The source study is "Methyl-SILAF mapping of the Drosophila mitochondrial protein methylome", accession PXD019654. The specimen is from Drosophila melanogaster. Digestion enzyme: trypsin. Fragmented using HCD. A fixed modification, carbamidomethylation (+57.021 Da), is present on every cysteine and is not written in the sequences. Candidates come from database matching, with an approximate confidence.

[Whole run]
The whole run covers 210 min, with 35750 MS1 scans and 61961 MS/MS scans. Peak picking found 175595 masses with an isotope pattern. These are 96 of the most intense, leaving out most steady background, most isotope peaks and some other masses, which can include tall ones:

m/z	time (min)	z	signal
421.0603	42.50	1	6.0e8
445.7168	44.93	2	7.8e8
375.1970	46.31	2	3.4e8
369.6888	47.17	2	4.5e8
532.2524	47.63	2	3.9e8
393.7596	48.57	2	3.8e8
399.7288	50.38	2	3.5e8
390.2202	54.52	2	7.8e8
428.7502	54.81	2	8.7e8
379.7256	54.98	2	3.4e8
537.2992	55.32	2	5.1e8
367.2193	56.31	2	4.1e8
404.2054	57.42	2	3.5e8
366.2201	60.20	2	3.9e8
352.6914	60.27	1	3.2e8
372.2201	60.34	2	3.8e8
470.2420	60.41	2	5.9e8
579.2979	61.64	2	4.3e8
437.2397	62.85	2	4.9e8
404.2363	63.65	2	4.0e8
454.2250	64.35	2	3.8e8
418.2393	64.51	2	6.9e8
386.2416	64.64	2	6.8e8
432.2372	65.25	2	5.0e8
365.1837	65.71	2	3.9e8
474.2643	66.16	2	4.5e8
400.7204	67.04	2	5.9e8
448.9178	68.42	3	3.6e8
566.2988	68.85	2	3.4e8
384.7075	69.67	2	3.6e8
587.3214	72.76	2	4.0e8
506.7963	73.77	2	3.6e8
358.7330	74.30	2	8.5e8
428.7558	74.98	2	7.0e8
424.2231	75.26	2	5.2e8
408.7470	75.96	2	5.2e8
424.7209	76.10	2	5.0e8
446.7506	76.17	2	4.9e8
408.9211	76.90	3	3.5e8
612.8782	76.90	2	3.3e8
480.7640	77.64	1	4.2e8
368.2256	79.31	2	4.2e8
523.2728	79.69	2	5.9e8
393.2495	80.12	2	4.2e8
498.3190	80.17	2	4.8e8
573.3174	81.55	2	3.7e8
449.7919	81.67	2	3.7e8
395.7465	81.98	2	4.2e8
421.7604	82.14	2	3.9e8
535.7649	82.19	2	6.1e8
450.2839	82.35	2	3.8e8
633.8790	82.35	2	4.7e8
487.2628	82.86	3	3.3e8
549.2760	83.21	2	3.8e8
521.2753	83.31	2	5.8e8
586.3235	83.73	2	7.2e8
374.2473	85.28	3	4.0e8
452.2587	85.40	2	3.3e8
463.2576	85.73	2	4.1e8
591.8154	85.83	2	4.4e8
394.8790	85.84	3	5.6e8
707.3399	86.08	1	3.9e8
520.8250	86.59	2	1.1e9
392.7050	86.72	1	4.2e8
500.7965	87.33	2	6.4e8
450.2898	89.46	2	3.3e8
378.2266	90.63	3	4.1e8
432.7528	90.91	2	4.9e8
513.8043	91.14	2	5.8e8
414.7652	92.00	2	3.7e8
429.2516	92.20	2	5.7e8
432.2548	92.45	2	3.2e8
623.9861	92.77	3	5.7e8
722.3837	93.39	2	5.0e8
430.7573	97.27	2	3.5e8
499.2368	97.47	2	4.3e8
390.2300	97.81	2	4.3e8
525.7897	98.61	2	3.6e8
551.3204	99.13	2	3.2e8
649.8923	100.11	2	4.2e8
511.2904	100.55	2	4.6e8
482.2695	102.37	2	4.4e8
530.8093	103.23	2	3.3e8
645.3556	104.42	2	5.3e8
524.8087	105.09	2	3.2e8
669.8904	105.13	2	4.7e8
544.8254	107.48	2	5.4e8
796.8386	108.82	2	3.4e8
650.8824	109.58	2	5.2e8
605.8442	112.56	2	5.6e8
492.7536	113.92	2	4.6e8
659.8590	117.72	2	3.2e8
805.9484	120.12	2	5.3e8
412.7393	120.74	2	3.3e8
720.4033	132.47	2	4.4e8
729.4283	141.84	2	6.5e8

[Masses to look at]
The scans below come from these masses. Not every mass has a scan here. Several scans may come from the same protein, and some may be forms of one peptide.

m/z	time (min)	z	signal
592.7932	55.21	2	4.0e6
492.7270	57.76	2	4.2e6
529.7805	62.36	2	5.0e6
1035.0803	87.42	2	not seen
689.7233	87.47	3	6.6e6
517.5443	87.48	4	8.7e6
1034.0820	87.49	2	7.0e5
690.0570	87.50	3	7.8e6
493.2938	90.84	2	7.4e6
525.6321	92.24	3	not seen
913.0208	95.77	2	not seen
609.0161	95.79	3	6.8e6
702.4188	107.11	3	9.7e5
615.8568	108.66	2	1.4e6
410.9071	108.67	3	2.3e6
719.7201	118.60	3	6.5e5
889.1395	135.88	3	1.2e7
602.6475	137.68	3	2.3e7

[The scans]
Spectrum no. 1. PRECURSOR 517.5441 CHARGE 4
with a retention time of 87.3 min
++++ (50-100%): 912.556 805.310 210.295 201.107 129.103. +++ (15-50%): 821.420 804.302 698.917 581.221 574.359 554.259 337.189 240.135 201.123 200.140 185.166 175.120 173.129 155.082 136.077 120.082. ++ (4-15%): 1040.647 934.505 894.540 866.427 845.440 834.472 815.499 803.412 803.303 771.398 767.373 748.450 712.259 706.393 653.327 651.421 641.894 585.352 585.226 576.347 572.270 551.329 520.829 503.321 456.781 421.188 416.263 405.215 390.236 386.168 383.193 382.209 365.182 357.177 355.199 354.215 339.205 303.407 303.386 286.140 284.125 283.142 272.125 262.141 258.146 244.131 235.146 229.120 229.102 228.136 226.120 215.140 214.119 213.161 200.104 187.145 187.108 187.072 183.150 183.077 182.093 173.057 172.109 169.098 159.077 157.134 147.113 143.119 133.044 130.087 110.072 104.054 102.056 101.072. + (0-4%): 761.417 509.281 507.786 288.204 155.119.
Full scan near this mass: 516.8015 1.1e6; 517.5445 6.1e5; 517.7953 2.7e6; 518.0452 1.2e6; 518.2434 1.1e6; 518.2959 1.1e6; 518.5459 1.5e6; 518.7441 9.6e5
Putative IDs:
1) QATVGDVNIEKPGALALKDK | confident
Protein: IP16171p (CG8628-RA, B3LF68)
Fragment ions: y1-H2O 129.103, y9 912.556, b6-H2O 554.259, TVG-H2O internal 240.135, y5 574.359, y13 2+ 698.917, EKP-H2O internal 337.189, y2 262.141, y1-NH3 130.087, y9 2+ 456.781, y4 503.321, y12 2+ 641.894, y16 2+ 834.472, y3 390.236, a2 172.109, y1 147.113, b3-H2O 283.142, PGA internal 226.120, b6 572.270, TVG internal 258.146, EKP internal 355.199, b7-H2O 653.327, immonium E 102.056, y10 2+ 520.829, VGD internal 272.125, a1 101.072, b2 200.104, y10 1040.647, y11 2+ 585.352, y3-NH3 2+ 187.108, y14 2+ 748.450, b2-NH3 183.077, b2-H2O 182.093, KPGA internal 354.215, b4-H2O 382.209, b3-NH3 284.125, y8 815.499, b8-H2O 767.373, NIE internal 357.177, y9-H2O 894.540, y11-H2O 2+ 576.347, PGAL internal 339.205, GDVN internal 386.168, y2-H2O 244.131, b4-NH3 383.193

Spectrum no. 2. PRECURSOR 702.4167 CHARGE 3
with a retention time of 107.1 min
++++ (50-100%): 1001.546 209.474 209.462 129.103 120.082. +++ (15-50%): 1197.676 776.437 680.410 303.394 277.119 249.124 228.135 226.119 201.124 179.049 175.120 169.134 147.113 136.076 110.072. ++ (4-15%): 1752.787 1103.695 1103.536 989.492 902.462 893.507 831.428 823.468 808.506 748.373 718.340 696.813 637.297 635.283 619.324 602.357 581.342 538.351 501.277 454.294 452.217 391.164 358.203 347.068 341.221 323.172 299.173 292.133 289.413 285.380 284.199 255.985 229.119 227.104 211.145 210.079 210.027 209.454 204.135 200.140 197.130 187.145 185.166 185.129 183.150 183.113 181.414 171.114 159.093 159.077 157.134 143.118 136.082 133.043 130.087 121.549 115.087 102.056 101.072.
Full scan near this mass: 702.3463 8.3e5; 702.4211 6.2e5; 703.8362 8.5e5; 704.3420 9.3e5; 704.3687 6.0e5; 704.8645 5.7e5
Putative IDs: no peptide assigned

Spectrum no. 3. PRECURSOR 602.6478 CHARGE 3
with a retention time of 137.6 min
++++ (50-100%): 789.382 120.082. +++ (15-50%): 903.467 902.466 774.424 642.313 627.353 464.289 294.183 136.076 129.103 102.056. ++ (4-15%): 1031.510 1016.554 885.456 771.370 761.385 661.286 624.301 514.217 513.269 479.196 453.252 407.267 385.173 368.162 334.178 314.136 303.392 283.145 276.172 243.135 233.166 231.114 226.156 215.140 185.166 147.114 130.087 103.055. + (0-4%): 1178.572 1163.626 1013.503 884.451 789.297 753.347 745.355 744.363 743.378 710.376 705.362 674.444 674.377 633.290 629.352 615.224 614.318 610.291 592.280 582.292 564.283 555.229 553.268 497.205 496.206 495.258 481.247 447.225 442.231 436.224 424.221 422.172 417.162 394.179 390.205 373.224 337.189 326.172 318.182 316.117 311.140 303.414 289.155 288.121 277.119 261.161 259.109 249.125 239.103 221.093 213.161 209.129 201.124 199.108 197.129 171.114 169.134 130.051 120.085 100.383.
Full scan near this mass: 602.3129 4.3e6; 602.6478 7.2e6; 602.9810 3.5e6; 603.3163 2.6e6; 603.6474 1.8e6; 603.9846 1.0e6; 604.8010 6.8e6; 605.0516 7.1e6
Putative IDs:
1) KPTDAEFLEFYGLFK picked at isotope +1 | confident
Protein: IP16171p (CG8628-RA, B3LF68)
Fragment ions: immonium F 120.082, b7 789.382, y7 903.467, b6 642.313, y6 774.424, y4 464.289, y5 627.353, y2 294.183, immonium Y 136.076, y1-H2O 129.103, b8 902.466, immonium E 102.056, y1 147.114, y7-H2O 885.456, b9 1031.510, FYG internal 368.162, PTDAE internal 514.217, b7-H2O 771.370, b5 513.269, y8 1016.554, LE internal 243.135, b2 226.156, FL-CO internal 233.166, PTDAEF internal 661.286, LE-CO internal 215.140, y3 407.267, FY-CO internal 283.145, y1-NH3 130.087, PTDA internal 385.173, PTD internal 314.136, YGL internal 334.178, y2-H2O 276.172, a7 761.385, b6-H2O 624.301, EF-CO internal 249.125, EFYG internal 497.205, FL internal 261.161, FY internal 311.140, b4 442.231, EF internal 277.119, FYGL internal 481.247, GL internal 171.114, YG internal 221.093, EFL internal 390.205, b8-H2O 884.451, b4-H2O 424.221, b5-H2O 495.258, PT internal 199.108, GLF internal 318.182, LEFY internal 553.268, EF-H2O internal 259.109, y9 1163.626, b10 1178.572, TDAE internal 417.162, b9-H2O 1013.503, a6 614.318, b2-NH3 209.129, TDA internal 288.121, DAE internal 316.117

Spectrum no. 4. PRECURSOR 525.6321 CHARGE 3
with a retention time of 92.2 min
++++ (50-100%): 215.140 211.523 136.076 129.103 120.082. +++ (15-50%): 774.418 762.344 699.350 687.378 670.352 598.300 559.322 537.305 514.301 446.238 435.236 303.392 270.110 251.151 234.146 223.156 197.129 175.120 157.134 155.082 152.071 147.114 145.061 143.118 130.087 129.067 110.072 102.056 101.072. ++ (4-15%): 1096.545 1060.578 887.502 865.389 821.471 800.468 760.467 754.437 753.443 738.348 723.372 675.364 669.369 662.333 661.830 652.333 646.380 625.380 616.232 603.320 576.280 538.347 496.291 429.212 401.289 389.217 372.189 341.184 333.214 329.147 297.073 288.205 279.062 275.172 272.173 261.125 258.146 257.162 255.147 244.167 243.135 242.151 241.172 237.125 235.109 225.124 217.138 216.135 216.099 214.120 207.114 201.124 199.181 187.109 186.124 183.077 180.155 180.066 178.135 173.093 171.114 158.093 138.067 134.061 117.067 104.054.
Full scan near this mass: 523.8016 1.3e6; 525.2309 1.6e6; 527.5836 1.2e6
Putative IDs:
1) SGAGKLPYLQIGNQK picked at isotope +1 | confident
Protein: Metaxin-1 homolog (CG9393, Q9VHB6)
Fragment ions: immonium Y 136.076, y1-H2O 129.103, y1 147.114, y5 559.322, y4 446.238, immonium Q 101.072, b8 774.418, y1-NH3 130.087, b2 145.061, y6-NH3 670.352, y6 687.378, b6 514.301, y9 1060.578, y7 800.468, b9 887.502, b3 216.099, a2 117.067, y2-NH3 258.146, y4-NH3 429.212, y2 275.172, y2-H2O 257.162, y3-NH3 372.189, b6-H2O 496.291, y3 389.217

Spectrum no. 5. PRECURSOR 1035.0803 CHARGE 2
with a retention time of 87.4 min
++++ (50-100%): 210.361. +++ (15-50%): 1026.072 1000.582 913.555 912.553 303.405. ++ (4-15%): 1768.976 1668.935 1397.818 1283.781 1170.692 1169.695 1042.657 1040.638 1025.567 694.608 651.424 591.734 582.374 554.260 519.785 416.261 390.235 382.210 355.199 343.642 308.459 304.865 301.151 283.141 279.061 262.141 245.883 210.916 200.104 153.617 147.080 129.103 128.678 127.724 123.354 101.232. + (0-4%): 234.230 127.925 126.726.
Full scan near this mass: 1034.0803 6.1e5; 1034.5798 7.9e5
Putative IDs:
1) QATVGDVN(+0.98)IEKPGALALKDK picked at isotope +1 | leaning
2) QATVGDVNIEKPGALALKDK picked at isotope +2 | doubtful
Protein: IP16171p (CG8628-RA, B3LF68)
Fragment ions for the first candidate: y9 iso1 913.555, y9 912.553, precursor-NH3 2+ 1026.072, y1-H2O 129.103, y11 iso1 1170.692, y13 1397.818, y16 1668.935, y11 1169.695, b4-H2O 382.210, b2 200.104, y3 390.235, b3-H2O 283.141, precursor-H2O 2+ 1025.567, y10 1040.638, EKP internal 355.199, b6-H2O 554.260, y2 262.141, b3 301.151

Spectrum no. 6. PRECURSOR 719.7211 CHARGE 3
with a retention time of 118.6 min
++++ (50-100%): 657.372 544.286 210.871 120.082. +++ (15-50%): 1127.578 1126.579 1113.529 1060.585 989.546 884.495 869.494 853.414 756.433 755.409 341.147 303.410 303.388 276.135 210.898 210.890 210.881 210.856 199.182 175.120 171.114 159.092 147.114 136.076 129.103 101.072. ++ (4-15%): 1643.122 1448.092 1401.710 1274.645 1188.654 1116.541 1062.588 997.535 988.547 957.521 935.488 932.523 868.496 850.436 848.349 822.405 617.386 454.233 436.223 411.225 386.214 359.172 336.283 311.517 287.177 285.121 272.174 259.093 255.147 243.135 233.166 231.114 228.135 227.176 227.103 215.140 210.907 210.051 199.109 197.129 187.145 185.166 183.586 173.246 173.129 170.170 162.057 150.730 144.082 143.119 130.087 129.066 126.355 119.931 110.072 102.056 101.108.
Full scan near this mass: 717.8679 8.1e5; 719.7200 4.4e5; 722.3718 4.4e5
Putative IDs:
1) LRDLQEIEEFQVLGTNPR | confident
Protein: Transcription termination factor 5, mitochondrial (mTerf5, Q9VEB4)
Fragment ions: immonium F 120.082, y5 544.286, y6 657.372, y7 756.433, immonium Q 101.072, b9 iso1 1127.578, b9 1126.579, y8 884.495, b6 755.409, y1 175.120, b7 iso1 869.494, b7 868.496, b8 997.535, y2-NH3 255.147, y2 272.174, b11 1401.710, y3 386.214, immonium E 102.056

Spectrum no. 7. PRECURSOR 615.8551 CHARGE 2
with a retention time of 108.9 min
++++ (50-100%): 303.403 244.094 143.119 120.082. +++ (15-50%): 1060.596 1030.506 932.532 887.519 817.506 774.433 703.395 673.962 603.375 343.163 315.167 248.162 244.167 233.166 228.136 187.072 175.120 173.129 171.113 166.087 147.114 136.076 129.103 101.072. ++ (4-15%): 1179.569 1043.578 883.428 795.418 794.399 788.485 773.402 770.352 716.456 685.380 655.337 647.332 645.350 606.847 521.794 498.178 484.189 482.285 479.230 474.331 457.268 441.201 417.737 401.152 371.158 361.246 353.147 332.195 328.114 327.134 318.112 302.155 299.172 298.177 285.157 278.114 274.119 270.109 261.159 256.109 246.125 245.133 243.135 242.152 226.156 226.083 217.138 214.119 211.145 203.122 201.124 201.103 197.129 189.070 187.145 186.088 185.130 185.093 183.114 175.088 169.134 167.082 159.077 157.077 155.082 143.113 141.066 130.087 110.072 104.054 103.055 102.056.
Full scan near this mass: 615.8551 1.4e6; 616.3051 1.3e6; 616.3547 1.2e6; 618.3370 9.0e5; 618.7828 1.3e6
Putative IDs:
1) AVQDTIELLTK | confident
Protein: Transcription termination factor 5, mitochondrial (mTerf5, Q9VEB4)
Fragment ions: a2 143.119, y1-H2O 129.103, y8 932.532, b2 171.113, immonium Q 101.072, y5 603.375, y1 147.114, y2 248.162, y9 1060.596, y7 817.506, y4 474.331, y3 361.246, y1-NH3 130.087, y6 716.456, b3 299.172, y9-H2O 2+ 521.794, immonium E 102.056, TIEL internal 457.268, precursor-H2O 2+ 606.847
Likely co-fragmented peptide: DAGVIAGLQVMR (2+, m/z 615.34): y1 175.120, b2 187.072, b3 244.094, b4 343.163, y6 703.395, y7 774.433, y8 887.519

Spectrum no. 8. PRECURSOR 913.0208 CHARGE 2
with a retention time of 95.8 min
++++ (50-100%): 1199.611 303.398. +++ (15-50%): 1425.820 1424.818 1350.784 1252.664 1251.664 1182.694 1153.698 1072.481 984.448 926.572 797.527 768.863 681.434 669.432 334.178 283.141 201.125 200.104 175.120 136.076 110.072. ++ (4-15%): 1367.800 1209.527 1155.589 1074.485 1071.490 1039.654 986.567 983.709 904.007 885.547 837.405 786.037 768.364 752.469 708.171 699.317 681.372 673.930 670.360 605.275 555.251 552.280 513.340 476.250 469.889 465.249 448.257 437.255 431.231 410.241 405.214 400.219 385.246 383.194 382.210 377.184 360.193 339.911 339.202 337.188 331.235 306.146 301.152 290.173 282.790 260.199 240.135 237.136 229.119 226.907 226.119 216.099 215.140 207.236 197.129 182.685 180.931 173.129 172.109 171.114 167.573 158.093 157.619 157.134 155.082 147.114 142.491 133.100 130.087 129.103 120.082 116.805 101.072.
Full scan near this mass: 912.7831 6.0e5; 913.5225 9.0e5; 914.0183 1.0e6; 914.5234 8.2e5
Putative IDs:
1) QATVGDVNIEKPGALALK picked at isotope +1 | confident
Protein: IP16171p (CG8628-RA, B3LF68)
Fragment ions: y7 669.432, y14 iso1 1425.820, b2 200.104, b12 1252.664, y9 926.572, y11 1153.698, y14 1424.818, y8 797.527, b3-H2O 283.141, y1-H2O 129.103, y1 147.114, b4-NH3 383.194, a2 172.109, y13 1367.800, y1-NH3 130.087, y10 1039.654, PGA internal 226.119, y3 331.235, b3 301.152, b4-H2O 382.210, precursor-NH3 2+ 904.007, PGALA internal 410.241, b4 400.219, a1 101.072, PGAL internal 339.202, y2 260.199

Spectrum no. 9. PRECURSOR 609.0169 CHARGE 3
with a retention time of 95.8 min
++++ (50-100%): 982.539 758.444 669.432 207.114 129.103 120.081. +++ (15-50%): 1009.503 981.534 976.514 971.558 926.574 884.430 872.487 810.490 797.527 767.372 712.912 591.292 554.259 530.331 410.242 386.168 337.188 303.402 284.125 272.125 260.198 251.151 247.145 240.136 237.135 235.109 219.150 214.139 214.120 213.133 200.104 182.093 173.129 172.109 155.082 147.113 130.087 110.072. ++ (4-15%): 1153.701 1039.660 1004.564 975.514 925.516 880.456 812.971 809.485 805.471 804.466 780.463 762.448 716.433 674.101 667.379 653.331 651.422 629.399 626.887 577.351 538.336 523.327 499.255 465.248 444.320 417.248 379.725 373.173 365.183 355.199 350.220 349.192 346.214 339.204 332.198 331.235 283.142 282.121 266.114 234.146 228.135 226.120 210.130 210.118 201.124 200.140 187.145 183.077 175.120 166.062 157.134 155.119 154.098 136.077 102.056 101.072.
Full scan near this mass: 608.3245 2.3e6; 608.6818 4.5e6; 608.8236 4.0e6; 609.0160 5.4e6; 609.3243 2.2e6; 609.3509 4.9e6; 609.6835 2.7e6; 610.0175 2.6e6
Putative IDs:
1) QATVGDVNIEKPGALALK picked at isotope +1 | confident
Protein: IP16171p (CG8628-RA, B3LF68)
Fragment ions: y7 669.432, y1-H2O 129.103, y1 147.113, y14 2+ 712.912, y9 926.574, a2 172.109, EKP-H2O internal 337.188, b8-H2O 767.372, b6-H2O 554.259, y1-NH3 130.087, y8 797.527, y2 260.198, b3-NH3 284.125, b2 200.104, b2-H2O 182.093, PGALA internal 410.242, b10-H2O 1009.503, VGD internal 272.125, GDVN internal 386.168, y11 1153.701, y12 2+ 626.887, EKP internal 355.199, y15 2+ 762.448, y10 1039.660, y3 331.235, b2-NH3 183.077, b3-H2O 283.142, PGALAL internal 523.327, b7-H2O 653.331, y11 2+ 577.351, a1 101.072, b9-H2O 880.456, PGAL internal 339.204, PGA internal 226.120, y16 2+ 812.971, TVGD internal 373.173, immonium E 102.056, y4 444.320

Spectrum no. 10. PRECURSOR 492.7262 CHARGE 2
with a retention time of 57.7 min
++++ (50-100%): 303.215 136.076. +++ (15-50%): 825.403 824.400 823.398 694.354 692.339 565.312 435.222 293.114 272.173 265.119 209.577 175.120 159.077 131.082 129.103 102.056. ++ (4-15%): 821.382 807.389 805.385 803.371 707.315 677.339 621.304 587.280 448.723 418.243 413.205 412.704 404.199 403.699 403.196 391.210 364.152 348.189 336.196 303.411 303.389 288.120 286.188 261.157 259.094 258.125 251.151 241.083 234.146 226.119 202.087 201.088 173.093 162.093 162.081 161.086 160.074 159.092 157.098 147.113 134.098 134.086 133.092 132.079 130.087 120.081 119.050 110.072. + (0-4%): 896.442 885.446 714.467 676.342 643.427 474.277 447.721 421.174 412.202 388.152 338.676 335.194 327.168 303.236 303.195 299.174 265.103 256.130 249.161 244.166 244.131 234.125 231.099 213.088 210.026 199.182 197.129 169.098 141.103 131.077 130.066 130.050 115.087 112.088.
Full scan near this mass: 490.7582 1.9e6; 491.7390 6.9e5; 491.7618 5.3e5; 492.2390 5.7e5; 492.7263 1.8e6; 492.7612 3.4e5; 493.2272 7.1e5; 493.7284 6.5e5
Putative IDs:
1) YEAWSSNK | confident
Protein: IP16171p (CG8628-RA, B3LF68)
Fragment ions: immonium Y 136.076, a2 265.119, y6 692.339, y1-H2O 129.103, b2 293.114, y4 435.222, immonium E 102.056, y7 821.382, y5 621.304, y1 147.113, y3 348.189, y2 261.157, immonium W 159.092, y1-NH3 130.087, b3 364.152, y7-H2O 803.371, y2-NH3 244.131

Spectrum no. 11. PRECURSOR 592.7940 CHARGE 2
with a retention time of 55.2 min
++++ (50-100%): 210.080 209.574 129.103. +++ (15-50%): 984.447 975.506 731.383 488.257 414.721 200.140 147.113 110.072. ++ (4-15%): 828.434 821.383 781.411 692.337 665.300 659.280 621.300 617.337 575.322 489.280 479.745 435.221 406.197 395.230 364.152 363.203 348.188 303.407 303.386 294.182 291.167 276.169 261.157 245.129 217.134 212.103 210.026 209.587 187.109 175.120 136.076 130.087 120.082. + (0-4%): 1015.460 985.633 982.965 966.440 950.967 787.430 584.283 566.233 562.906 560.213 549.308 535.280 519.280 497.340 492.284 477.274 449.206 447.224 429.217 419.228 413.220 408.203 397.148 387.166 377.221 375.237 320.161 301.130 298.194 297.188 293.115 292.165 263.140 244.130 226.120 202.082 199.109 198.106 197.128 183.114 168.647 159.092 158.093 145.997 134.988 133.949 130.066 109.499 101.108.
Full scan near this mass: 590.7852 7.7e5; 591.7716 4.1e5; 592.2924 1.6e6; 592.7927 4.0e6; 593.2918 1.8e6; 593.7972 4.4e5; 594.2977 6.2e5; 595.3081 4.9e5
Putative IDs:
1) AKYEAWSSNK picked at isotope +1 | confident
Protein: IP16171p (CG8628-RA, B3LF68)
Fragment ions: y1-H2O 129.103, y8 984.447, y1 147.113, b2 200.140, y7 821.383, y1-NH3 130.087, y6 692.337, y4 435.221, immonium Y 136.076, b3 363.203, y5 621.300, y3 348.188, y2 261.157, b2-NH3 183.114, y2-NH3 244.130, y8-H2O 966.440, immonium W 159.092, immonium K 101.108

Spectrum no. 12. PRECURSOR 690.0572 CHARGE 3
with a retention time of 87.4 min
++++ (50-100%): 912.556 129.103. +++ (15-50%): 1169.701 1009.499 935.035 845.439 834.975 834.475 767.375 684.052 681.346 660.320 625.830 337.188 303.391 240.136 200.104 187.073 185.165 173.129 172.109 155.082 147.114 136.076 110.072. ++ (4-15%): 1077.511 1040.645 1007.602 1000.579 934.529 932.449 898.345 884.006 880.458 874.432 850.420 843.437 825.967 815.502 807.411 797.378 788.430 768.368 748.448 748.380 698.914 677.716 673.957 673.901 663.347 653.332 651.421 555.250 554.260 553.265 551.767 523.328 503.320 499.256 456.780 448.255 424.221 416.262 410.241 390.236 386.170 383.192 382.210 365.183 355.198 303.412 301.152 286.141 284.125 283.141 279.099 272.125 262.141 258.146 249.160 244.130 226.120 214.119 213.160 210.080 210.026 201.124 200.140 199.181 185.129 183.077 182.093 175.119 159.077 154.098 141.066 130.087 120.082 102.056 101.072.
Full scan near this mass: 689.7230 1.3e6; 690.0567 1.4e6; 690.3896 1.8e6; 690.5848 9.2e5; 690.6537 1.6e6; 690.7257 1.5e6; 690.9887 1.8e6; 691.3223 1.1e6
Putative IDs:
1) QATVGDVNIEKPGALALKDK picked at isotope +1 | confident
Protein: IP16171p (CG8628-RA, B3LF68)
Fragment ions: y1-H2O 129.103, y9 912.556, y16 2+ iso1 834.975, y16 2+ 834.475, b2 200.104, EKP-H2O internal 337.188, a2 172.109, y1 147.114, TVG-H2O internal 240.136, b10-H2O 1009.499, y18 2+ iso1 935.035, b8-H2O 767.375, y11 1169.701, precursor-NH3 3+ 684.052, y14 2+ 748.448, y2 262.141, b6-H2O 554.260, y10 1040.645, b3-H2O 283.141, b2-H2O 182.093, b3-NH3 284.125, EKP internal 355.198, y1-NH3 130.087, y18 2+ 934.529, a1 101.072, y3 390.236, y13 2+ 698.914, TVG internal 258.146, y9 2+ 456.780, VGD internal 272.125, y8 815.502, y17 2+ 884.006, y4 503.320, b9-H2O 880.458, y16-NH3 2+ 825.967, b2-NH3 183.077, PGALAL internal 523.328, b3 301.152, b4-NH3 383.192, b6-NH3 555.250, immonium E 102.056, b7-H2O 653.332, PGA internal 226.120, b4-H2O 382.210, PGALA internal 410.241, GDVN internal 386.170, y2-H2O 244.130

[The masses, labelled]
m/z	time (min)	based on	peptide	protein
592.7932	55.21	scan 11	AKYEAWSSNK picked at isotope +1	IP16171p (B3LF68)
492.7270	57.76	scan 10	YEAWSSNK	IP16171p (B3LF68)
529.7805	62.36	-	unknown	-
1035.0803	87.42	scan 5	QATVGDVN(+0.98)IEKPGALALKDK picked at isotope +1 (uncertain)	IP16171p (B3LF68)
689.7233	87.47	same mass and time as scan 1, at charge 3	QATVGDVNIEKPGALALKDK	IP16171p (B3LF68)
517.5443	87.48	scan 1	QATVGDVNIEKPGALALKDK	IP16171p (B3LF68)
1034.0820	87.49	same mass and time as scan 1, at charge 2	QATVGDVNIEKPGALALKDK	IP16171p (B3LF68)
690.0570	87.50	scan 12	QATVGDVNIEKPGALALKDK picked at isotope +1	IP16171p (B3LF68)
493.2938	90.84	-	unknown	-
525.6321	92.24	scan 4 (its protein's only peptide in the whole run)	SGAGKLPYLQIGNQK picked at isotope +1	CG9393 (rests on one peptide)
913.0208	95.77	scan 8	QATVGDVNIEKPGALALK picked at isotope +1	IP16171p (B3LF68)
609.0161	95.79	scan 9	QATVGDVNIEKPGALALK picked at isotope +1	IP16171p (B3LF68)
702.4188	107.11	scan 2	unknown	-
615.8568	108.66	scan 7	AVQDTIELLTK	mTerf5
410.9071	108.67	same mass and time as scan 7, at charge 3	AVQDTIELLTK	mTerf5
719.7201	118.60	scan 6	LRDLQEIEEFQVLGTNPR	mTerf5
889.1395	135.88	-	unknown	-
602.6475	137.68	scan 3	KPTDAEFLEFYGLFK picked at isotope +1	IP16171p (B3LF68)

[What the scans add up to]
- Scans 1, 3, 5, 8, 9, 10, 11 and 12: 5 peptides of IP16171p (CG8628-RA, B3LF68). These scans cover residues 28-72 of its 95 residues.
- Scans 6 and 7: 2 peptides of Transcription termination factor 5, mitochondrial (mTerf5, Q9VEB4). These scans cover residues 232-242 and 333-350 of its 560 residues.